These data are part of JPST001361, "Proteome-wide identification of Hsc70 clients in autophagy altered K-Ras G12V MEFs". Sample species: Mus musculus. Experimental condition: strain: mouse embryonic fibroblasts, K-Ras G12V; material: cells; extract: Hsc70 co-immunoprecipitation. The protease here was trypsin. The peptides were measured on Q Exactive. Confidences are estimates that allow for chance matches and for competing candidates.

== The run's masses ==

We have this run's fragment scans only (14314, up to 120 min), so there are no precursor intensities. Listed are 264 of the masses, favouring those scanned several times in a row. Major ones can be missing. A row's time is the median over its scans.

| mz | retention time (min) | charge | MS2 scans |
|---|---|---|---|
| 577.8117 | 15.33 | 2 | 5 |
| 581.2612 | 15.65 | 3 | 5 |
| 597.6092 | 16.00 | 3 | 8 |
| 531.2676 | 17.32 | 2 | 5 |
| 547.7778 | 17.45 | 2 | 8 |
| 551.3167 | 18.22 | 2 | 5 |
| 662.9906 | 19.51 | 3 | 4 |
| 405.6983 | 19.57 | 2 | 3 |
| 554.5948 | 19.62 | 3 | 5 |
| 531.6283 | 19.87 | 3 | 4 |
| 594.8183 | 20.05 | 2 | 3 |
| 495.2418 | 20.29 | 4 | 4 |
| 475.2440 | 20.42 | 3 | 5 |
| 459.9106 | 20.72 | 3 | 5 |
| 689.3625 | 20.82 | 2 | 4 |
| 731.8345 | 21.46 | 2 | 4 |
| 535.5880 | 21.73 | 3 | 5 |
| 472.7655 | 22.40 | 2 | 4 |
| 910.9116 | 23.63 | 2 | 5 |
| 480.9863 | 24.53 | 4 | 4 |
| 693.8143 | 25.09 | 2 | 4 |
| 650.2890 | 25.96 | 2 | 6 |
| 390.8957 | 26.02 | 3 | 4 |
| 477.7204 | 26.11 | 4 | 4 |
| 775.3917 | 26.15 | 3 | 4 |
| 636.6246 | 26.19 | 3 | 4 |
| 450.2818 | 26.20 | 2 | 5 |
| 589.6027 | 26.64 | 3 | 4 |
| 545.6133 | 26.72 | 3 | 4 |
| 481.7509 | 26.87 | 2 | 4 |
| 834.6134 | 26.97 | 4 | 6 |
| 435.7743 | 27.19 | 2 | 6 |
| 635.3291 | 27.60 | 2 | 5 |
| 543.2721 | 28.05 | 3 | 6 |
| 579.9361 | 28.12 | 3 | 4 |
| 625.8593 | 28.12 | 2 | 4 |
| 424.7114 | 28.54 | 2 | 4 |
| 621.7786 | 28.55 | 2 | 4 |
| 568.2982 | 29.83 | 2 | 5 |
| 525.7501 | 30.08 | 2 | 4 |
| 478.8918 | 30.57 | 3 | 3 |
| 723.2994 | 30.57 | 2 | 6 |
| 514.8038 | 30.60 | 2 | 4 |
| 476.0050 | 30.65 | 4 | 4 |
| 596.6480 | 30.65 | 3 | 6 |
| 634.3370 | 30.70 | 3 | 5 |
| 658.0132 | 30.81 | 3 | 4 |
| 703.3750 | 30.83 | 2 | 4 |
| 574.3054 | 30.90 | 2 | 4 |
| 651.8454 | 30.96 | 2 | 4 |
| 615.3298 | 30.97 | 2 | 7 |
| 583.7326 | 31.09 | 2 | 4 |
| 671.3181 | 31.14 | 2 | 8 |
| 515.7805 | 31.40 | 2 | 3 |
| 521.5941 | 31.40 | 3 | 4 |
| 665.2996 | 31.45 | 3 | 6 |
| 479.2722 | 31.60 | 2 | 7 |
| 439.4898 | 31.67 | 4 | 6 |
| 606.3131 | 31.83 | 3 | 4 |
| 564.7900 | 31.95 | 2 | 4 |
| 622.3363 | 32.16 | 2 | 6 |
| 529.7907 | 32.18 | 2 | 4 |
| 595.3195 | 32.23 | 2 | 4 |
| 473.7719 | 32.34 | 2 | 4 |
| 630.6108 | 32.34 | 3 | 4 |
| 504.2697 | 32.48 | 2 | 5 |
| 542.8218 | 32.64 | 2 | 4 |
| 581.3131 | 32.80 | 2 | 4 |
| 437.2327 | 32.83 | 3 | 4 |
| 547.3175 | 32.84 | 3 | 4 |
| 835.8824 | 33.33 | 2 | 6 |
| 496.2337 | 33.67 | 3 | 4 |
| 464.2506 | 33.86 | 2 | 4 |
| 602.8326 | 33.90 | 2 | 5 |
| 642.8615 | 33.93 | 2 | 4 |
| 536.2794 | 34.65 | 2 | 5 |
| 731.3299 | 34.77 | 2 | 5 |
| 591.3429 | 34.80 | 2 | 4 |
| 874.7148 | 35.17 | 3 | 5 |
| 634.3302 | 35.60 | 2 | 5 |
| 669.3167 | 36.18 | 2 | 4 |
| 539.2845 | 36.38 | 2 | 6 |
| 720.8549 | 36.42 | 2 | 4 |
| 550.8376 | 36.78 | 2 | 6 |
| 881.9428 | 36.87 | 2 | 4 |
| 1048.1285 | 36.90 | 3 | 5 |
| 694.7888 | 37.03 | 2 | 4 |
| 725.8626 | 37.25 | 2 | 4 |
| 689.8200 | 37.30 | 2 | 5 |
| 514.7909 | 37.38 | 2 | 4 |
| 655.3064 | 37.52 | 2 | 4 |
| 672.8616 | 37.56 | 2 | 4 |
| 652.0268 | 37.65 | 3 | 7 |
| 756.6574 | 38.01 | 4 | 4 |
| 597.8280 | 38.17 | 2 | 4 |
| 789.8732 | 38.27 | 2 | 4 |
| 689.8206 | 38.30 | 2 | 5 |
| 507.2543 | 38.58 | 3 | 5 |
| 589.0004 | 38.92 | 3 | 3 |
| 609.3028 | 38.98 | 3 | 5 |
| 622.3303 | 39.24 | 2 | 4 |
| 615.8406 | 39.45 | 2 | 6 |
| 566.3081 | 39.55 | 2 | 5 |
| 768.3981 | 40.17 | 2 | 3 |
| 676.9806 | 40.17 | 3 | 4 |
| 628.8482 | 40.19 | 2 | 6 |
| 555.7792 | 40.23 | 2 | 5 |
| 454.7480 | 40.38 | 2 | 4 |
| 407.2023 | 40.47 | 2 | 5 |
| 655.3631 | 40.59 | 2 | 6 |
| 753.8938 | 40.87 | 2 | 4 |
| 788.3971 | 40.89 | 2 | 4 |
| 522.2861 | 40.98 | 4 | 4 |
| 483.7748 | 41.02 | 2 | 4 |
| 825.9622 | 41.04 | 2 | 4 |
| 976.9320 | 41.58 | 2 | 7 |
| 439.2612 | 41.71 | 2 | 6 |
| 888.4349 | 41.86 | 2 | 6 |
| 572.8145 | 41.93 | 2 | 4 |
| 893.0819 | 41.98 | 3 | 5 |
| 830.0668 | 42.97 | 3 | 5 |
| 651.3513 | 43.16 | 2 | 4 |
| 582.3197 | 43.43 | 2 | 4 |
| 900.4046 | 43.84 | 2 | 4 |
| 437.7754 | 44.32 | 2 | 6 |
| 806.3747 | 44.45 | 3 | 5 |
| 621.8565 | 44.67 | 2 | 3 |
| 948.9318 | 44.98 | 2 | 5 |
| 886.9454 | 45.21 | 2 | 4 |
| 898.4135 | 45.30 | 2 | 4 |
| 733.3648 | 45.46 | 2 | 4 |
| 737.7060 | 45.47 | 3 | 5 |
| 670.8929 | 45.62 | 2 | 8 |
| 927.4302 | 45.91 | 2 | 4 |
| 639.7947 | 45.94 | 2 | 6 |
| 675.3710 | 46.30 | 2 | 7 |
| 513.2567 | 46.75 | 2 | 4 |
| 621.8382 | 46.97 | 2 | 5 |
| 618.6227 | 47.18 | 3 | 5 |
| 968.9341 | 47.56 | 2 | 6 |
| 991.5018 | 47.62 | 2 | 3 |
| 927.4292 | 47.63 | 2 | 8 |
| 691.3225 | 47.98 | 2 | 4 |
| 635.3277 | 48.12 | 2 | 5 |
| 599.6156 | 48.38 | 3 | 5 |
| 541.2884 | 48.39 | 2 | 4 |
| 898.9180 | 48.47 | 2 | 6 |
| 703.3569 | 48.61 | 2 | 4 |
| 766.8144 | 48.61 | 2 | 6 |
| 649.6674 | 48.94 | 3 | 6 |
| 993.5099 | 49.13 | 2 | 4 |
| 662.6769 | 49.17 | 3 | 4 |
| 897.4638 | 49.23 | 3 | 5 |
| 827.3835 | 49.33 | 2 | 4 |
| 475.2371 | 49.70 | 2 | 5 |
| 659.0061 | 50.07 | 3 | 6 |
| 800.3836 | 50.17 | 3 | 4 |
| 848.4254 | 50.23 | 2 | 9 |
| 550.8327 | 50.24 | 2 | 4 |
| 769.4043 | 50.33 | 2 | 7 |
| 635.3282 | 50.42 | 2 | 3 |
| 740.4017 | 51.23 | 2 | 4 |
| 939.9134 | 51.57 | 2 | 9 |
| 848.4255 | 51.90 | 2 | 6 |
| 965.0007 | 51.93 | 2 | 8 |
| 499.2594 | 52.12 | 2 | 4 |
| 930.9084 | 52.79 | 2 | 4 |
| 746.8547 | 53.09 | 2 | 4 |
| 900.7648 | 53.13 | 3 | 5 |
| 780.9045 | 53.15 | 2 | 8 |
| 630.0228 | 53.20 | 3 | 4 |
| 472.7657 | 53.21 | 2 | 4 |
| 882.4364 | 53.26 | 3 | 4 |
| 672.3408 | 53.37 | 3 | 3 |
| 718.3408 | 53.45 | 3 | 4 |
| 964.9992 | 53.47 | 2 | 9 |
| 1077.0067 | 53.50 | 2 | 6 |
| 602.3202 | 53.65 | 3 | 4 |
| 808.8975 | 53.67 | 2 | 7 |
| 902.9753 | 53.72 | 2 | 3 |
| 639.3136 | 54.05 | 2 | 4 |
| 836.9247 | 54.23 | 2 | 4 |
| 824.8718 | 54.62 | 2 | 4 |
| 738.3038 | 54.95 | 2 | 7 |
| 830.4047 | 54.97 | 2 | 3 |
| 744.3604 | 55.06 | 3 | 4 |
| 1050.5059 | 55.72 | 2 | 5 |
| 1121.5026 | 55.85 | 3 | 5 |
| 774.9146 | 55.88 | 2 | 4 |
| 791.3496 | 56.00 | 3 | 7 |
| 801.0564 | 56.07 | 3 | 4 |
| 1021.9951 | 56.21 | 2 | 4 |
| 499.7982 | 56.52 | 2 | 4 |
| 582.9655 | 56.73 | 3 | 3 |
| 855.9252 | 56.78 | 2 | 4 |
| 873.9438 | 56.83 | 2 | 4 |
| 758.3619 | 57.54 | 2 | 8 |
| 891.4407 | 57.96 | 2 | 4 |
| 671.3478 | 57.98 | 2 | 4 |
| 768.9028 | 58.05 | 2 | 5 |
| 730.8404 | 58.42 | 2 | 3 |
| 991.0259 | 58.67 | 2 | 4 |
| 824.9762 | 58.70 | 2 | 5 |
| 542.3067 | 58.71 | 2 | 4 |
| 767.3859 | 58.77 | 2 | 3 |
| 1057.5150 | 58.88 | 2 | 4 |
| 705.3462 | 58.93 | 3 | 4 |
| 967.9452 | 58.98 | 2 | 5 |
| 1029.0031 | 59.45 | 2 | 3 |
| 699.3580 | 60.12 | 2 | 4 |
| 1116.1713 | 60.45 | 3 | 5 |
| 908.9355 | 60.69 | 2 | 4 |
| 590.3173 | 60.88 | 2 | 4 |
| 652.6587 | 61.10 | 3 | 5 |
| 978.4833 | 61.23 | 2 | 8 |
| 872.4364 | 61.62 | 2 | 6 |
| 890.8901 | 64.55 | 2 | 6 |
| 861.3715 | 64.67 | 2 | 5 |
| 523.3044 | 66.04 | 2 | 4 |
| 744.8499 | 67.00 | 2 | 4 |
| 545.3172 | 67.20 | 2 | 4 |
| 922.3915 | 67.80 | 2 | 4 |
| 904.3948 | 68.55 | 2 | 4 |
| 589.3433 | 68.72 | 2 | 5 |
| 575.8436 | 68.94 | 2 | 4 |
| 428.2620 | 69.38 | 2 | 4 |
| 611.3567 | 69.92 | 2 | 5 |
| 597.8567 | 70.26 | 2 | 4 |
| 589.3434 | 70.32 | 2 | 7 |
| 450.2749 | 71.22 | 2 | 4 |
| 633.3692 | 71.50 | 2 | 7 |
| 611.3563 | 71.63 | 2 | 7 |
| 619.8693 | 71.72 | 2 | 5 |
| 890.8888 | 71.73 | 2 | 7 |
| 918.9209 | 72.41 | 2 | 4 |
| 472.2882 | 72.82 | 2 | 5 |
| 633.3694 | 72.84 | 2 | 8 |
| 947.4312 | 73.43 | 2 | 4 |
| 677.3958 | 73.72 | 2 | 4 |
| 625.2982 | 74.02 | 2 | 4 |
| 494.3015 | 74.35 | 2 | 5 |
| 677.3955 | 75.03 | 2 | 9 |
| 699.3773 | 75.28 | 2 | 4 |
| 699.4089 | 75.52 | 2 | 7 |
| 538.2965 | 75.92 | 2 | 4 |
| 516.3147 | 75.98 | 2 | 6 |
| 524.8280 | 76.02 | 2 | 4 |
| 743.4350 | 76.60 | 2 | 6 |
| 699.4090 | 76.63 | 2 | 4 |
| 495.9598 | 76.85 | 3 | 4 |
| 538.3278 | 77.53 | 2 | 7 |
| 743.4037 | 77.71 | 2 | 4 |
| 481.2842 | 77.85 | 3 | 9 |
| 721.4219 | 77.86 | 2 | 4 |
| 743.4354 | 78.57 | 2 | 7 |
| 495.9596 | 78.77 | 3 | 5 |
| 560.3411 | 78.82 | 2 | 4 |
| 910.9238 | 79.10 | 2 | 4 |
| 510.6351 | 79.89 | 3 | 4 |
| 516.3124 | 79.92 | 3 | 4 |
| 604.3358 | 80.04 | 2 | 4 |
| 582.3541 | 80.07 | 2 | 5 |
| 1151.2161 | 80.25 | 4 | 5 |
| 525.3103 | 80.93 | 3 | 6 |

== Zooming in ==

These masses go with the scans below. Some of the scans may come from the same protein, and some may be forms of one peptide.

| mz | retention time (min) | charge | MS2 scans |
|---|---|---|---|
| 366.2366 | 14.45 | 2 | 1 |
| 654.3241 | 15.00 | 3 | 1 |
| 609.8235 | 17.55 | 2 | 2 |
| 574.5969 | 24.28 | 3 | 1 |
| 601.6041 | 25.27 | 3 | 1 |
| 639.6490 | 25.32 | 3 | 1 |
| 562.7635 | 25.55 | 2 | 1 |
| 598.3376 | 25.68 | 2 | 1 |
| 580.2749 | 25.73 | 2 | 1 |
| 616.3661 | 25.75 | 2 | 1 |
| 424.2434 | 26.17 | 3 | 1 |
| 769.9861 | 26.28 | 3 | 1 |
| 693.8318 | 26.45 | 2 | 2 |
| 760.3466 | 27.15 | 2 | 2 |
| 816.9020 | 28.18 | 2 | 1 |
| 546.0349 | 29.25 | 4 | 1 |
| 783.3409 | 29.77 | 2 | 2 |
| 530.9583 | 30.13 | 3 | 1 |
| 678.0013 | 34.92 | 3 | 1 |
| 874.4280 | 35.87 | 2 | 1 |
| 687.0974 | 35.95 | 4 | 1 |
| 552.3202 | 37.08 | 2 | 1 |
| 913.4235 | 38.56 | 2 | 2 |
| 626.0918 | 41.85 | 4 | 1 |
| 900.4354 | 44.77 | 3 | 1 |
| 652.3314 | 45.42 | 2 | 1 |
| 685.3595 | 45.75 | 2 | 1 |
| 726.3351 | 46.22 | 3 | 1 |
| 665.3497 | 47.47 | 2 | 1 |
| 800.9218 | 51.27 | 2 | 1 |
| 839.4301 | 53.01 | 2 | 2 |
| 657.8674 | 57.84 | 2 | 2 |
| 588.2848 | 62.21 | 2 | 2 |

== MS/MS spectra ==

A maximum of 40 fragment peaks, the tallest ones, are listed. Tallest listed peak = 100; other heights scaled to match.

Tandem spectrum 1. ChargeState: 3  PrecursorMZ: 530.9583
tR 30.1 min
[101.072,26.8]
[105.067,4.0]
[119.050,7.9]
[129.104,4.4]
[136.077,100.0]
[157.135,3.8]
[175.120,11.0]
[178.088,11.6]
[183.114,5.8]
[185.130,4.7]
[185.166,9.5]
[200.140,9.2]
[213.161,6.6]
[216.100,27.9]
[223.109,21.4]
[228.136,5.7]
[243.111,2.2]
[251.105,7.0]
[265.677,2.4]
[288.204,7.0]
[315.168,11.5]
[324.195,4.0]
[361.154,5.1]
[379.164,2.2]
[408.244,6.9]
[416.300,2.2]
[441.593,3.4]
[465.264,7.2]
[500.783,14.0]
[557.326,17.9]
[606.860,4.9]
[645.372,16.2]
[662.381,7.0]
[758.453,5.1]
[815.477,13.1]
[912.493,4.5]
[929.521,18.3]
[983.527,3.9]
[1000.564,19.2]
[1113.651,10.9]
First choice: YSQVLANGLDNKLR
Probability: 0.99
Close rivals: n/a
Protein: Small ribosomal subunit protein uS13 (Rps18, P62270)
What each peak is: 175.120 -> y1; 288.204 -> y2; 416.300 -> y3; 265.677 -> y4 2+; 645.372 -> y5; 758.453 -> y6; 815.477 -> y7; 408.244 -> y7 2+; 929.521 -> y8; 465.264 -> y8 2+; 1000.564 -> y9; 500.783 -> y9 2+; 1113.651 -> y10; 557.326 -> y10 2+; 606.860 -> y11 2+; 251.105 -> b2; 379.164 -> b3; 200.140 -> y3-NH3 2+; 912.493 -> y8-NH3; 983.527 -> y9-NH3; 662.381 -> y12-NH3 2+; 361.154 -> b3-H2O; 223.109 -> a2; 157.135 -> LA-CO internal; 185.130 -> LA internal; 185.166 -> VL-CO internal; 213.161 -> VL internal; 216.100 -> SQ internal; 228.136 -> QV internal; 243.111 -> ANG internal; 315.168 -> SQV internal; 101.072 -> imm. Q; 136.077 -> imm. Y

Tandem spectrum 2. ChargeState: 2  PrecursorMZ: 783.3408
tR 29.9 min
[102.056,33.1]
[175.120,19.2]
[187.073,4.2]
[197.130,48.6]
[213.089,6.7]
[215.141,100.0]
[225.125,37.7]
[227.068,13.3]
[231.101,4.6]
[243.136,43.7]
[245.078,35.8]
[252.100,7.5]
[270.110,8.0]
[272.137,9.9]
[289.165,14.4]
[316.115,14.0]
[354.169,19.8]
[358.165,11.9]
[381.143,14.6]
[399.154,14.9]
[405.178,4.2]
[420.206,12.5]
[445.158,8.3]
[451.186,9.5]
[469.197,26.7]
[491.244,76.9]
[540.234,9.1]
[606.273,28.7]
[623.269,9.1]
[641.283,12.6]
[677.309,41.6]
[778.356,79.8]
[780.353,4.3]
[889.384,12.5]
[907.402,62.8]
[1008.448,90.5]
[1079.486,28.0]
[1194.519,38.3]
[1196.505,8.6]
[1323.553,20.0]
First choice: ELEDATETADAMNR
Probability: 0.99
Close rivals: n/a
Protein: Myosin-9 (Myh9, Q8VDD5)
What each peak is: 175.120 -> y1; 289.165 -> y2; 420.206 -> y3; 491.244 -> y4; 606.273 -> y5; 677.309 -> y6; 778.356 -> y7; 907.402 -> y8; 1008.448 -> y9; 1079.486 -> y10; 1194.519 -> y11; 1323.553 -> y12; 243.136 -> b2; 889.384 -> b8; 272.137 -> y2-NH3; 225.125 -> b2-H2O; 354.169 -> b3-H2O; 469.197 -> b4-H2O; 540.234 -> b5-H2O; 641.283 -> b6-H2O; 102.056 -> a1; 215.141 -> a2; 187.073 -> DA internal; 213.089 -> TE-H2O internal; 227.068 -> ED-H2O internal; 231.101 -> TE internal; 245.078 -> ED internal; 316.115 -> EDA internal; 358.165 -> LED internal

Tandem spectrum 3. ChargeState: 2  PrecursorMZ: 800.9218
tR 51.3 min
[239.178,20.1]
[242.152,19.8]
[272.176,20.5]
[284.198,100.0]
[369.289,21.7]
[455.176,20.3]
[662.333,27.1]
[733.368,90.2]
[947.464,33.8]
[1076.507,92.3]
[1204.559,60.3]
First choice: LGLIQEDVASSCIPR
Probability: 0.99
Close rivals: n/a
Protein: Serine/arginine repetitive matrix protein 2 (Srrm2, Q8BTI8)
What each peak is: 272.176 -> y2; 662.333 -> y6; 733.368 -> y7; 947.464 -> y9; 1076.507 -> y10; 1204.559 -> y11; 284.198 -> b3; 242.152 -> IQ internal

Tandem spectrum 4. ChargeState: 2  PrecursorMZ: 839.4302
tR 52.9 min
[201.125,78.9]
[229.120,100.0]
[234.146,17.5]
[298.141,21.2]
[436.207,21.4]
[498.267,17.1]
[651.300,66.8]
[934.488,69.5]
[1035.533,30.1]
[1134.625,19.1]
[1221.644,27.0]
First choice: VELDSVTGLLSQSDSK
Probability: 0.90
Close rivals: n/a
Protein: Myosin-9 (Myh9, Q8VDD5)
What each peak is: 234.146 -> y2; 436.207 -> y4; 651.300 -> y6; 934.488 -> y9; 1035.533 -> y10; 1221.644 -> y12; 229.120 -> b2; 201.125 -> a2

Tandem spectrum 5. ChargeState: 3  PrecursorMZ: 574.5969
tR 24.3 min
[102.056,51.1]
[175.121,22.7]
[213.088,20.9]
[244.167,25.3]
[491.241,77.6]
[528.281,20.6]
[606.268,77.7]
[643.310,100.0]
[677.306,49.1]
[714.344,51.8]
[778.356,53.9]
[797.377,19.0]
Relative to scan 2, this peptide measures about 156.10 Da heavier. The peaks in common include that scan's y1, y4, y5, y6 and y7.
First choice: RELEDATETADAMNR
Probability: 0.99
Close rivals: n/a
Protein: Myosin-9 (Myh9, Q8VDD5)
What each peak is: 175.121 -> y1; 491.241 -> y4; 606.268 -> y5; 677.306 -> y6; 778.356 -> y7; 528.281 -> b4; 643.310 -> b5; 714.344 -> b6; 797.377 -> b7-H2O; 102.056 -> imm. E

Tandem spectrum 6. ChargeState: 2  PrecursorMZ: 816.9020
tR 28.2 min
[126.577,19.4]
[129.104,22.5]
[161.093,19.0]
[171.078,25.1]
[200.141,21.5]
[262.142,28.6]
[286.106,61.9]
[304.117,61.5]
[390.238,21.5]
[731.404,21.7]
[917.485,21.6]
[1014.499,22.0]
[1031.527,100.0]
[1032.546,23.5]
First choice: TSDANINWNNLKDK
Probability: 0.90
Close rivals: n/a
Protein: Serotransferrin (TF, Q29443, Bos taurus), a common contaminant
What each peak is: 262.142 -> y2; 390.238 -> y3; 731.404 -> y6; 917.485 -> y7; 1031.527 -> y8; 304.117 -> b3; 129.104 -> y1-H2O; 1014.499 -> y8-NH3; 171.078 -> b2-H2O; 286.106 -> b3-H2O; 161.093 -> a2

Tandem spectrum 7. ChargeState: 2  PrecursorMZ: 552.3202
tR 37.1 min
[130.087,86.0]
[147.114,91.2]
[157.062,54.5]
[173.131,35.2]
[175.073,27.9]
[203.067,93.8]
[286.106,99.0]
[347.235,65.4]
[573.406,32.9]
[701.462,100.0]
First choice: SDTVQLLTVK
Probability: 0.99
Close rivals: n/a
Protein: A-kinase anchor protein 12 (Akap12, Q9WTQ5)
What each peak is: 147.114 -> y1; 347.235 -> y3; 573.406 -> y5; 701.462 -> y6; 203.067 -> b2; 130.087 -> y1-NH3; 286.106 -> b3-H2O; 175.073 -> a2

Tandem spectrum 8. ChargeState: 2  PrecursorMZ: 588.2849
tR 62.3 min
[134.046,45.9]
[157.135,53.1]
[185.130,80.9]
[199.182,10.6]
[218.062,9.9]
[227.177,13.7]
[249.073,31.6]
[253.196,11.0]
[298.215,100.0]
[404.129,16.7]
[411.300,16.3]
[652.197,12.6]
First choice: ALLLLC(cam)GGEDD
Probability: 0.99
Close rivals: n/a
Protein: Annexin A5 (Anxa5, P48036)
What each peak is: 134.046 -> y1; 249.073 -> y2; 652.197 -> y6; 185.130 -> b2; 298.215 -> b3; 411.300 -> b4; 157.135 -> a2; 199.182 -> LL-CO internal; 218.062 -> C(cam)G internal; 227.177 -> LL internal; 404.129 -> C(cam)GGE internal

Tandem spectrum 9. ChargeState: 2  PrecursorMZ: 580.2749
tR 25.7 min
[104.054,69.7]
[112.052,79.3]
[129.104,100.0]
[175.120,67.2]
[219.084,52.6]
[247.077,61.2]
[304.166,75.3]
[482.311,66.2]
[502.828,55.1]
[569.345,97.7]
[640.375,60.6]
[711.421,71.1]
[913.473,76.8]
First choice: MDSDAASPLPR
Probability: 0.99
Close rivals: n/a
Protein: Pleckstrin homology-like domain family B member 1 (Phldb1, Q6PDH0)
What each peak is: 175.120 -> y1; 482.311 -> y4; 569.345 -> y5; 640.375 -> y6; 711.421 -> y7; 913.473 -> y9; 247.077 -> b2; 219.084 -> a2; 104.054 -> imm. M

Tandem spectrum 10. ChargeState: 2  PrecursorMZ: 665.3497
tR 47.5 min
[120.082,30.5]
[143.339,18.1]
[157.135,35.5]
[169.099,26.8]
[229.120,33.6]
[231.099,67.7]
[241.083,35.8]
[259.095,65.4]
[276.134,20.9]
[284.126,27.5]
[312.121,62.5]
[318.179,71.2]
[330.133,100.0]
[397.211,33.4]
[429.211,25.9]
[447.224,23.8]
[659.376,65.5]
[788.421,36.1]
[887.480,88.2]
First choice: EEAIVELVENGK
Probability: 0.99
Close rivals: n/a
Protein: Myosin-9 (Myh9, Q8VDD5)
What each peak is: 318.179 -> y3; 447.224 -> y4; 659.376 -> y6; 788.421 -> y7; 887.480 -> y8; 259.095 -> b2; 330.133 -> b3; 429.211 -> y4-H2O; 241.083 -> b2-H2O; 312.121 -> b3-H2O; 231.099 -> a2; 229.120 -> VE internal

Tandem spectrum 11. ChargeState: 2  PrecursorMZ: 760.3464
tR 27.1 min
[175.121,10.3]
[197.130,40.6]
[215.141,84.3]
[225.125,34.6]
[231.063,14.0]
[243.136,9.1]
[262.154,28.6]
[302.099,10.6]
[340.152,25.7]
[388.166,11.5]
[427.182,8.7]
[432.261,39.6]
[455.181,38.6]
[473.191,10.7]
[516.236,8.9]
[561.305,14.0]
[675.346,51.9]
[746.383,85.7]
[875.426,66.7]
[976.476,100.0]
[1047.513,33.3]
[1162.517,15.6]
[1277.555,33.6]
First choice: ELDDATEANEGLSR
Probability: 0.99
Close rivals: n/a
Protein: Myosin-10 (Myh10, Q61879)
What each peak is: 175.121 -> y1; 262.154 -> y2; 432.261 -> y4; 561.305 -> y5; 675.346 -> y6; 746.383 -> y7; 875.426 -> y8; 976.476 -> y9; 1047.513 -> y10; 1277.555 -> y12; 243.136 -> b2; 473.191 -> b4; 225.125 -> b2-H2O; 340.152 -> b3-H2O; 455.181 -> b4-H2O; 215.141 -> a2; 231.063 -> DD internal; 302.099 -> DDA internal

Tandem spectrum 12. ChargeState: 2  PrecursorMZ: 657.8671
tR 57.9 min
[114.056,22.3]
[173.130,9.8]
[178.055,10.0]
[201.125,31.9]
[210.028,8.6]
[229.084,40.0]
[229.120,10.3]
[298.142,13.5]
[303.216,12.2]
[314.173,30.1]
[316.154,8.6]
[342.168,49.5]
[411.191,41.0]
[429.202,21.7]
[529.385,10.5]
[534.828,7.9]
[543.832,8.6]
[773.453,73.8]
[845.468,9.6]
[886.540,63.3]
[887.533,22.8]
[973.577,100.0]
First choice: (ac)-ADLSLDELIRK
Probability: 0.99
Close rivals: n/a
Protein: Polymerase delta-interacting protein 3 (Poldip3, Q8BG81)
What each peak is: 303.216 -> y2; 529.385 -> y4; 773.453 -> y6; 886.540 -> y7; 973.577 -> y8; 543.832 -> y9 2+; 114.056 -> b1; 229.084 -> b2; 342.168 -> b3; 429.202 -> b4; 534.828 -> y9-H2O 2+; 411.191 -> b4-H2O; 314.173 -> a3; 173.130 -> LS-CO internal; 201.125 -> LS internal; 229.120 -> DL internal; 298.142 -> DLS-H2O internal; 316.154 -> DLS internal

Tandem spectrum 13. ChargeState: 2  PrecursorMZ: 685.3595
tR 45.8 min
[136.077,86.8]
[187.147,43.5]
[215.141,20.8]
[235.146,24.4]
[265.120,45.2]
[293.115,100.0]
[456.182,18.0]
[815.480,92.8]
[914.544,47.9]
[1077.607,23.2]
First choice: YEYVTALQNLR
Probability: 0.90
Close rivals: n/a
Protein: Serotransferrin (TF, Q29443, Bos taurus), a common contaminant
What each peak is: 815.480 -> y7; 914.544 -> y8; 1077.607 -> y9; 293.115 -> b2; 456.182 -> b3; 265.120 -> a2; 136.077 -> imm. Y

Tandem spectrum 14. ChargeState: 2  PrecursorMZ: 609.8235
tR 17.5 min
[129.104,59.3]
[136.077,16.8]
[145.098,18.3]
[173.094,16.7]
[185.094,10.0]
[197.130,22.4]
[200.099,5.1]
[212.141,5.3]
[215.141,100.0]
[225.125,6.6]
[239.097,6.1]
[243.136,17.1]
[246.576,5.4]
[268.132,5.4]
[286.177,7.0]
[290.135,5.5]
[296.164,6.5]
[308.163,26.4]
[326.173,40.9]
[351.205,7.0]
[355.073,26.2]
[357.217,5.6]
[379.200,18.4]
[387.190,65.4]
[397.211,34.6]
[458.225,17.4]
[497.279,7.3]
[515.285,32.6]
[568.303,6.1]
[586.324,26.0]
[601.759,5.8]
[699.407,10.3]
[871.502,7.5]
First choice: unidentified

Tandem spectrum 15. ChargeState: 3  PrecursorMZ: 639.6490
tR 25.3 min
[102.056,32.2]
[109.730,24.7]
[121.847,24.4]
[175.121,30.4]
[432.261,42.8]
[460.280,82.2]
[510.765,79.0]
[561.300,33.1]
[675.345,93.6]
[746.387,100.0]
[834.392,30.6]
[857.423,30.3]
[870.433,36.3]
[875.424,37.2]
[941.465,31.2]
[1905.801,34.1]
Relative to scan 11, the neutral mass is about 397.25 Da heavier. Shared peaks include scan 11's y1, y4, y5, y6, y7 and y8. Shifted by that mass: scan 11's b4 to 870.433 (b7 here).
First choice: LQRELDDATEANEGLSR
Probability: 0.99
Close rivals: n/a
Protein: Myosin-10 (Myh10, Q61879)
What each peak is: 175.121 -> y1; 432.261 -> y4; 561.300 -> y5; 675.345 -> y6; 746.387 -> y7; 875.424 -> y8; 870.433 -> b7; 941.465 -> b8; 857.423 -> y8-H2O; 102.056 -> imm. E

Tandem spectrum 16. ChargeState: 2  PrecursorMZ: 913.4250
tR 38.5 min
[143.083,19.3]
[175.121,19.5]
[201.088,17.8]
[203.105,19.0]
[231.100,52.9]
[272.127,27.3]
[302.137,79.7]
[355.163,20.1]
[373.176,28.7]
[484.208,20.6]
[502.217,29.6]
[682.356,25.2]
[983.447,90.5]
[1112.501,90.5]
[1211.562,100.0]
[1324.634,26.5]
First choice: TEAAEIVEGEDSAYSVR
Probability: 0.99
Close rivals: n/a
Protein: Filamin-C (Flnc, Q8VHX6)
What each peak is: 175.121 -> y1; 682.356 -> y6; 983.447 -> y9; 1112.501 -> y10; 1211.562 -> y11; 1324.634 -> y12; 231.100 -> b2; 302.137 -> b3; 373.176 -> b4; 502.217 -> b5; 355.163 -> b4-H2O; 484.208 -> b5-H2O; 203.105 -> a2; 143.083 -> AA internal; 201.088 -> EA internal; 272.127 -> EAA internal

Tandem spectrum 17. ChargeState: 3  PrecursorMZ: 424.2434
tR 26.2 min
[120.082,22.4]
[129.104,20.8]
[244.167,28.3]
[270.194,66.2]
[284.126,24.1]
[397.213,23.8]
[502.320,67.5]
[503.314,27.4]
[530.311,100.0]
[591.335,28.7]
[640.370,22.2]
First choice: RIPYTPGEIPK
Probability: 0.90
Close rivals: n/a
Protein: UDP-glucose 6-dehydrogenase (Ugdh, O70475)
What each peak is: 244.167 -> y2; 640.370 -> y6; 270.194 -> b2; 530.311 -> b4; 129.104 -> y1-H2O; 284.126 -> PGE internal

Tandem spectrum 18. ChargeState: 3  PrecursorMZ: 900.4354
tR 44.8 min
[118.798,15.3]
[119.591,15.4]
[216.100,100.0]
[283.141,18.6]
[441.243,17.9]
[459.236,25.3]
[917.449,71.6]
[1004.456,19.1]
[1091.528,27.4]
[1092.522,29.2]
First choice: SQLPTLEQDGGTPNAVSSPGMSQELR
Probability: 0.60
Close rivals: none of these, 0.40
Protein: Transcriptional coactivator YAP1 (Yap1, P46938), if the peptide is right
What each peak is: 917.449 -> y8; 459.236 -> y8 2+; 1091.528 -> y10; 216.100 -> b2; 283.141 -> PNA internal; 1092.522 -> y10 M+1

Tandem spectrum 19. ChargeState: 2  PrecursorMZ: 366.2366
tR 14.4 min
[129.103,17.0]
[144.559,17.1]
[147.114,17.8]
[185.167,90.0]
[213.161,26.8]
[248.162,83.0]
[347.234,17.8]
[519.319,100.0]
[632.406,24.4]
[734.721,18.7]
First choice: VLATVTK
Probability: 0.99
Close rivals: n/a
Protein: Large ribosomal subunit protein eL6 (Rpl6, P47911)
What each peak is: 147.114 -> y1; 248.162 -> y2; 347.234 -> y3; 519.319 -> y5; 632.406 -> y6; 213.161 -> b2; 129.103 -> y1-H2O; 185.167 -> a2

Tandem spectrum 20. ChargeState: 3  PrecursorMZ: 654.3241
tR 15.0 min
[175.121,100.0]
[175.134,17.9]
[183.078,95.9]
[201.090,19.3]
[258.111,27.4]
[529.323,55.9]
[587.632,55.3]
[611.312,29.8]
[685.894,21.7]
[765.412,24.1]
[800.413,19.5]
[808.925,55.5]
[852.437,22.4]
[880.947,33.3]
First choice: (ac)-SAGSSC(cam)SQTPSRAIPTRR
Probability: 0.90
Close rivals: n/a
Protein: Eukaryotic translation initiation factor 4E-binding protein 1 (Eif4ebp1, Q60876)
What each peak is: 175.121 -> y1; 529.323 -> y4; 765.412 -> y13 2+; 808.925 -> y14 2+; 852.437 -> y15 2+; 880.947 -> y16 2+; 201.090 -> b2; 258.111 -> b3; 800.413 -> y14-NH3 2+; 183.078 -> b2-H2O

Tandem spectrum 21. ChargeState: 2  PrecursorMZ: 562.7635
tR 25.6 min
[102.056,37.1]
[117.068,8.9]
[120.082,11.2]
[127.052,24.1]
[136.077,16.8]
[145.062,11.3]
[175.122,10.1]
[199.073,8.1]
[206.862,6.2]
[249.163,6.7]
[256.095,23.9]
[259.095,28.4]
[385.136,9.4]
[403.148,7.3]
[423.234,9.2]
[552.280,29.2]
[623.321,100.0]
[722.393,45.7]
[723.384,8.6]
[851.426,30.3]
First choice: GSEEVAETFR
Probability: 0.99
Close rivals: n/a
Protein: Branched-chain-amino-acid aminotransferase, cytosolic (Bcat1, P24288)
What each peak is: 175.122 -> y1; 423.234 -> y3; 552.280 -> y4; 623.321 -> y5; 722.393 -> y6; 851.426 -> y7; 145.062 -> b2; 403.148 -> b4; 127.052 -> b2-H2O; 256.095 -> b3-H2O; 385.136 -> b4-H2O; 117.068 -> a2; 259.095 -> EE internal; 102.056 -> imm. E; 120.082 -> imm. F

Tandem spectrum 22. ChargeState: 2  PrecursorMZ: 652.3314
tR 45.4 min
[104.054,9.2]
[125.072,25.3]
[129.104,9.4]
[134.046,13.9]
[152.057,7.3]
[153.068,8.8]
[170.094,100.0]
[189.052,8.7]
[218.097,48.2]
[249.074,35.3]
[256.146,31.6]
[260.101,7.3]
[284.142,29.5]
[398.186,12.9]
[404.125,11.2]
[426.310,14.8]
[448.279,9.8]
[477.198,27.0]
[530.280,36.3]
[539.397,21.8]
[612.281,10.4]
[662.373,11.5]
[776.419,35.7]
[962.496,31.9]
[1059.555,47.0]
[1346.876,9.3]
Relative to scan 8, this peptide measures about 128.09 Da heavier. Shared peaks include that scan's y1 and y2. Shifted by that mass: that scan's b3 to 426.310 (b4 here), b4 to 539.397 (b5 here).
First choice: KALLLLC(cam)GGEDD
Probability: 0.90
Close rivals: n/a
Protein: Annexin A5 (Anxa5, P48036)
What each peak is: 134.046 -> y1; 249.074 -> y2; 426.310 -> b4; 539.397 -> b5
Apparently also in the isolation window: NMPWNVDTLSK (2+, m/z 652.82): 448.279 -> y4; 662.373 -> y6; 776.419 -> y7; 962.496 -> y8

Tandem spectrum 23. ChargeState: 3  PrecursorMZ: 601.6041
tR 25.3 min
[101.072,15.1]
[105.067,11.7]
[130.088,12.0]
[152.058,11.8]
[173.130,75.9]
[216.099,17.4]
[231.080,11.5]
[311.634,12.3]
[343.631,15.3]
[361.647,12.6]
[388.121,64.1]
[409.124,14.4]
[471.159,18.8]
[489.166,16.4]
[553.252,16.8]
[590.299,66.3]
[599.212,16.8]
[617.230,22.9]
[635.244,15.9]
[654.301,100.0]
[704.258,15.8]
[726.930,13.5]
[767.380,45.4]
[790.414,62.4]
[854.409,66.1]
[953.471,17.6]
First choice: EEM(ox)TQSQVSITC(cam)M(ox)VK
Probability: 0.90
Close rivals: n/a
What each peak is: 553.252 -> y4; 654.301 -> y5; 767.380 -> y6; 854.409 -> y7; 953.471 -> y8; 635.244 -> b5; 130.088 -> y1-NH3; 590.299 -> y5-CH4SO; 790.414 -> y7-CH4SO; 388.121 -> b3-H2O; 489.166 -> b4-H2O; 617.230 -> b5-H2O; 704.258 -> b6-H2O; 216.099 -> QS internal; 409.124 -> TC(cam)M(ox) internal; 101.072 -> imm. Q

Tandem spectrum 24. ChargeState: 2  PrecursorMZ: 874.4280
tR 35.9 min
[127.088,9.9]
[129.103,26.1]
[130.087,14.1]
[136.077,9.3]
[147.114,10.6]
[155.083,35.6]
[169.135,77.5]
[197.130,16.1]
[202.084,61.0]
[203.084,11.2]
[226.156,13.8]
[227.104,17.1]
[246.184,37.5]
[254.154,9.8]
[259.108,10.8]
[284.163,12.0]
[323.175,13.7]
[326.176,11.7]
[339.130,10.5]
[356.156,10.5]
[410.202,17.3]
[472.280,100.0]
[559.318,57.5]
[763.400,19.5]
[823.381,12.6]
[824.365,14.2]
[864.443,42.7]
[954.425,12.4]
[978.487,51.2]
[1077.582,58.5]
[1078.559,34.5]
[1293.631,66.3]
First choice: NSGPVSEVNTGFSPEVK
Probability: 0.99
Close rivals: n/a
Protein: Serine/arginine repetitive matrix protein 2 (Srrm2, Q8BTI8)
What each peak is: 147.114 -> y1; 246.184 -> y2; 472.280 -> y4; 559.318 -> y5; 763.400 -> y7; 864.443 -> y8; 978.487 -> y9; 1077.582 -> y10; 1293.631 -> y12; 202.084 -> b2; 259.108 -> b3; 356.156 -> b4; 129.103 -> y1-H2O; 130.087 -> y1-NH3; 339.130 -> b4-NH3; 127.088 -> GP-CO internal; 155.083 -> GP internal; 169.135 -> PV-CO internal; 197.130 -> PV internal; 227.104 -> PE internal; 254.154 -> GPV internal; 284.163 -> PVS internal; 326.176 -> PEV internal

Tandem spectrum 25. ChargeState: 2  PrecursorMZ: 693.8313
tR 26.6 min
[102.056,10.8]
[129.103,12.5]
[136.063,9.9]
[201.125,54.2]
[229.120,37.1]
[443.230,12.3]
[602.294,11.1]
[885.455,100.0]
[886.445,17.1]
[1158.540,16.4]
First choice: VEGSEPSVTYYR
Probability: 0.90
Close rivals: n/a
Protein: Cytochrome b5 type B (Cyb5b, Q9CQX2)
What each peak is: 602.294 -> y4; 885.455 -> y7; 443.230 -> y7 2+; 1158.540 -> y10; 229.120 -> b2; 201.125 -> a2; 102.056 -> imm. E

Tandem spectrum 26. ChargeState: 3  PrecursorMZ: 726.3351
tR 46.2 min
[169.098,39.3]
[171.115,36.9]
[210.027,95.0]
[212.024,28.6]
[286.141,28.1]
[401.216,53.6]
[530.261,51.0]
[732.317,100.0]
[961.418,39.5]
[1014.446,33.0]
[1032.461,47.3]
First choice: ADPAFGLESSGIAGTASDEPER
Probability: 0.60
Close rivals: none of these, 0.40
Protein: SWI/SNF complex subunit SMARCC2 (Smarcc2, Q6PDG5), if the peptide is right
What each peak is: 401.216 -> y3; 530.261 -> y4; 732.317 -> y6; 961.418 -> y9; 1032.461 -> b11; 1014.446 -> b11-H2O; 169.098 -> PA internal; 171.115 -> GL internal

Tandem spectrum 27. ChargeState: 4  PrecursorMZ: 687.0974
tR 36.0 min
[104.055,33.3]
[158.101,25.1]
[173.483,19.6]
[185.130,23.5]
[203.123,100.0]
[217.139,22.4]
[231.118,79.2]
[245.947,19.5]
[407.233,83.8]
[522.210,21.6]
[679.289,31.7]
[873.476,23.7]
First choice: MVMIQDGPQNTGADKPLRITGDPYK
Probability: 0.60
Close rivals: none of these, 0.40
Protein: Far upstream element-binding protein 1 (Fubp1, Q91WJ8), if the peptide is right
What each peak is: 407.233 -> y3; 873.476 -> y16 2+; 231.118 -> b2; 203.123 -> a2; 104.055 -> imm. M

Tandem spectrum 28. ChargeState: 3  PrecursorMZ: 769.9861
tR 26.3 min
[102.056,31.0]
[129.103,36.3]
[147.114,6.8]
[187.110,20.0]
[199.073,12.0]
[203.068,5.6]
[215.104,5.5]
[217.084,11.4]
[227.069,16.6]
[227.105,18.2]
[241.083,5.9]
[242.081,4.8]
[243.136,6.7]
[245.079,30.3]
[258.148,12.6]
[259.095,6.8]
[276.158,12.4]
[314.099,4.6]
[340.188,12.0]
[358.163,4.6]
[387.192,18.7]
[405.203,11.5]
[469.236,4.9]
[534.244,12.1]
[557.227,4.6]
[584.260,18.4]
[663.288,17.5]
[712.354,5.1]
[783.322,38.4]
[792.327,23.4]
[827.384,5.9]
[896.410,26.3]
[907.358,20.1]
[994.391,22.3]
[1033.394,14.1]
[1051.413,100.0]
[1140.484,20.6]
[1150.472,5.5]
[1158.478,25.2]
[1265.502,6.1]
First choice: ESDDKPEIEDVGSDEEEEEK
Probability: 0.99
Close rivals: n/a
Protein: Heat shock protein HSP 90-alpha (Hsp90aa1, P07901)
What each peak is: 147.114 -> y1; 276.158 -> y2; 405.203 -> y3; 534.244 -> y4; 663.288 -> y5; 792.327 -> y6; 907.358 -> y7; 994.391 -> y8; 1051.413 -> y9; 1150.472 -> y10; 1265.502 -> y11; 217.084 -> b2; 1158.478 -> b10; 129.103 -> y1-H2O; 258.148 -> y2-H2O; 387.192 -> y3-H2O; 1033.394 -> y9-H2O; 199.073 -> b2-H2O; 314.099 -> b3-H2O; 557.227 -> b5-H2O; 783.322 -> b7-H2O; 896.410 -> b8-H2O; 1140.484 -> b10-H2O; 102.056 -> a1; 187.110 -> DV-CO internal; 203.068 -> SD internal; 215.104 -> DV internal; 227.069 -> ED-H2O internal; 227.105 -> PE internal; 241.083 -> EE-H2O internal; 243.136 -> EI internal; 245.079 -> ED internal; 259.095 -> EE internal; 340.188 -> PEI internal; 358.163 -> IED internal; 469.236 -> PEIE internal; 584.260 -> PEIED internal

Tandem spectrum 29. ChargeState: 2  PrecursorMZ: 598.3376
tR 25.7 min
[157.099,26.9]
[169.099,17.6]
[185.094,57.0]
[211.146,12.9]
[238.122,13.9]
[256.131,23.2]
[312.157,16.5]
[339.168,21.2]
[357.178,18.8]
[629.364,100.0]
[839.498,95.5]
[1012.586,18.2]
First choice: SPATPLPAGSGIK
Probability: 0.90
Close rivals: n/a
Protein: Craniofacial development protein 1 (Cfdp1, O88271)
What each peak is: 629.364 -> y7; 839.498 -> y9; 185.094 -> b2; 256.131 -> b3; 357.178 -> b4; 238.122 -> b3-H2O; 339.168 -> b4-H2O; 157.099 -> a2; 169.099 -> PA internal; 211.146 -> PL internal

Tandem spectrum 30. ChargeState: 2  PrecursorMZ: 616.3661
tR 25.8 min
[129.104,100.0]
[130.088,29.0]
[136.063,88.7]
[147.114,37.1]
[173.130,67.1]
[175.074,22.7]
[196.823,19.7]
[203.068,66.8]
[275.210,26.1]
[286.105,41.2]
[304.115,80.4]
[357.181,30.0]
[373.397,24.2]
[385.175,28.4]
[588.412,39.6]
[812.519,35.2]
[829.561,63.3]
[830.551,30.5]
Against scan 7, the neutral mass is about 128.09 Da heavier. The peaks in common include scan 7's b2 and y1. Moved by the same mass: scan 7's y6 to 829.561 (y7 here).
First choice: SDTVQLLTVKK
Probability: 0.99
Close rivals: n/a
Protein: A-kinase anchor protein 12 (Akap12, Q9WTQ5)
What each peak is: 147.114 -> y1; 275.210 -> y2; 588.412 -> y5; 829.561 -> y7; 203.068 -> b2; 304.115 -> b3; 129.104 -> y1-H2O; 130.088 -> y1-NH3; 286.105 -> b3-H2O; 385.175 -> b4-H2O; 175.074 -> a2

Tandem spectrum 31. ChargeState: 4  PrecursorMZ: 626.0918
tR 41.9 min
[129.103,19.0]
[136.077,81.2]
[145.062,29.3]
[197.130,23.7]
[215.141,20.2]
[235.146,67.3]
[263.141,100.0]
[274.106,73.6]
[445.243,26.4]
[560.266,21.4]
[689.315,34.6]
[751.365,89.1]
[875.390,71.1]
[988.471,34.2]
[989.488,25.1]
First choice: SGEIEPVSVKVGDKVLLPEYGGTK
Probability: 0.60
Close rivals: none of these, 0.40
Protein: 10 kDa heat shock protein, mitochondrial (Hspe1, Q64433), if the peptide is right
What each peak is: 263.141 -> y5 2+; 751.365 -> y7; 145.062 -> b2; 274.106 -> b3; 129.103 -> y1-H2O; 197.130 -> PV internal; 136.077 -> imm. Y

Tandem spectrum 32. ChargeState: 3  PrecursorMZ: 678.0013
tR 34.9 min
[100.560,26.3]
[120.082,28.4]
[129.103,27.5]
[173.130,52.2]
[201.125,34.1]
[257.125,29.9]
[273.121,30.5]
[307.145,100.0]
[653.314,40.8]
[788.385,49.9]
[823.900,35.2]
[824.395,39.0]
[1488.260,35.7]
First choice: ISNAAVSVNDHSALAQFC(cam)K
Probability: 0.90
Close rivals: n/a
Protein: Trifunctional purine biosynthetic protein adenosine-3 (Gart, Q64737)
What each peak is: 307.145 -> y2; 653.314 -> y5; 788.385 -> y14 2+; 823.900 -> y15 2+; 201.125 -> b2; 129.103 -> y1-H2O; 173.130 -> a2; 257.125 -> NAA internal; 273.121 -> SNA internal; 120.082 -> imm. F; 824.395 -> y15 2+ M+1

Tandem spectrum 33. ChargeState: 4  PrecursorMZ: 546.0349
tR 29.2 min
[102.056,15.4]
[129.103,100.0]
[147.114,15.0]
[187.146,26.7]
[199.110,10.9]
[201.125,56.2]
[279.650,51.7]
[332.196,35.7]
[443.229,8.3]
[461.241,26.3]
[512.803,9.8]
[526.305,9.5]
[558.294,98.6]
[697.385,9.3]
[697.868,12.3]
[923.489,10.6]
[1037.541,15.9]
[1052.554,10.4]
First choice: DLKNPDRVLIGGDETPEGQK
Probability: 0.90
Close rivals: n/a
Protein: UDP-glucose 6-dehydrogenase (Ugdh, O70475)
What each peak is: 147.114 -> y1; 332.196 -> y3; 461.241 -> y4; 558.294 -> y5; 279.650 -> y5 2+; 526.305 -> b9 2+; 697.385 -> b13 2+; 129.103 -> y1-H2O; 443.229 -> y4-H2O; 201.125 -> a2; 199.110 -> TP internal; 102.056 -> imm. E

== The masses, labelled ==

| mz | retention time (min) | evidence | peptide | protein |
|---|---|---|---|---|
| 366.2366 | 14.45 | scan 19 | VLATVTK | Rpl6 |
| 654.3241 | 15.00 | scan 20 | (ac)-SAGSSC(cam)SQTPSRAIPTRR | Eif4ebp1 |
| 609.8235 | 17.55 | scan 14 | unknown | - |
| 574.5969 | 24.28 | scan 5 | RELEDATETADAMNR | Myh9 |
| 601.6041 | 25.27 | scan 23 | EEM(ox)TQSQVSITC(cam)M(ox)VK | - |
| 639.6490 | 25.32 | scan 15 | LQRELDDATEANEGLSR | Myh10 |
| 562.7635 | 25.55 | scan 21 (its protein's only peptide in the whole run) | GSEEVAETFR | Bcat1 (rests on one peptide) |
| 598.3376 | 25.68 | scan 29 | SPATPLPAGSGIK | Cfdp1 |
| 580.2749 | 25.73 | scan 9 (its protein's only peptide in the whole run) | MDSDAASPLPR | Phldb1 (rests on one peptide) |
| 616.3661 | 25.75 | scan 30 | SDTVQLLTVKK | Akap12 |
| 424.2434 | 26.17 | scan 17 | RIPYTPGEIPK | Ugdh |
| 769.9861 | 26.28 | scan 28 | ESDDKPEIEDVGSDEEEEEK | Hsp90aa1 |
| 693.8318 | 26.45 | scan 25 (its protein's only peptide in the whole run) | VEGSEPSVTYYR | Cyb5b (rests on one peptide) |
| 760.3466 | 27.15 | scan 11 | ELDDATEANEGLSR | Myh10 |
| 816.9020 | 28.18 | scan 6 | TSDANINWNNLKDK | TF of Bos taurus, a contaminant |
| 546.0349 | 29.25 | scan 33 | DLKNPDRVLIGGDETPEGQK | Ugdh |
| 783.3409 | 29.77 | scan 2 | ELEDATETADAMNR | Myh9 |
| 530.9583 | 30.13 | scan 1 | YSQVLANGLDNKLR | Rps18 |
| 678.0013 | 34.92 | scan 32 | ISNAAVSVNDHSALAQFC(cam)K | Gart |
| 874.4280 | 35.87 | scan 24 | NSGPVSEVNTGFSPEVK | Srrm2 |
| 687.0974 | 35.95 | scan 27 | MVMIQDGPQNTGADKPLRITGDPYK (uncertain) | Fubp1, if the peptide is right |
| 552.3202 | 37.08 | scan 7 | SDTVQLLTVK | Akap12 |
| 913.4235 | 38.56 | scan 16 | TEAAEIVEGEDSAYSVR | Flnc |
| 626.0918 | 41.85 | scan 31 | SGEIEPVSVKVGDKVLLPEYGGTK (uncertain) | Hspe1, if the peptide is right |
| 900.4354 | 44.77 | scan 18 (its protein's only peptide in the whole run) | SQLPTLEQDGGTPNAVSSPGMSQELR (uncertain) | Yap1, if the peptide is right (rests on one peptide) |
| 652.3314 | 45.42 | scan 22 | KALLLLC(cam)GGEDD | Anxa5 |
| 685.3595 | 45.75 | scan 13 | YEYVTALQNLR | TF of Bos taurus, a contaminant |
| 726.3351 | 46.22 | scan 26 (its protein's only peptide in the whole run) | ADPAFGLESSGIAGTASDEPER (uncertain) | Smarcc2, if the peptide is right (rests on one peptide) |
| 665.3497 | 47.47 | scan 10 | EEAIVELVENGK | Myh9 |
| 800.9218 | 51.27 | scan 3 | LGLIQEDVASSCIPR | Srrm2 |
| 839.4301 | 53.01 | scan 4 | VELDSVTGLLSQSDSK | Myh9 |
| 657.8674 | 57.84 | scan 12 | (ac)-ADLSLDELIRK | Poldip3 |
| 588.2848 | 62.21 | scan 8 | ALLLLC(cam)GGEDD | Anxa5 |

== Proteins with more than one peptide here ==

- Scans 2, 4, 5 and 10: 4 peptides of Myosin-9 (Myh9, Q8VDD5). These scans cover residues 52-63, 1280-1295 and 1898-1912 of its 1960 residues.
- Scans 3 and 24: 2 peptides of Serine/arginine repetitive matrix protein 2 (Srrm2, Q8BTI8). These scans cover residues 1133-1147 and 1293-1309 of its 2703 residues.
- Scans 6 and 13: 2 peptides of Serotransferrin (TF, Q29443, Bos taurus), a common contaminant. These scans cover residues 340-350 and 457-470 of its 704 residues.
- Scans 7 and 30: 2 peptides of A-kinase anchor protein 12 (Akap12, Q9WTQ5). These scans cover residues 175-185 of its 1684 residues.
- Scans 8 and 22: 2 peptides of Annexin A5 (Anxa5, P48036). These scans cover residues 308-319 of its 319 residues.
- Scans 11 and 15: 2 peptides of Myosin-10 (Myh10, Q61879). These scans cover residues 1903-1919 of its 1976 residues.
- Scans 17 and 33: 2 peptides of UDP-glucose 6-dehydrogenase (Ugdh, O70475). These scans cover residues 171-190 and 470-480 of its 493 residues.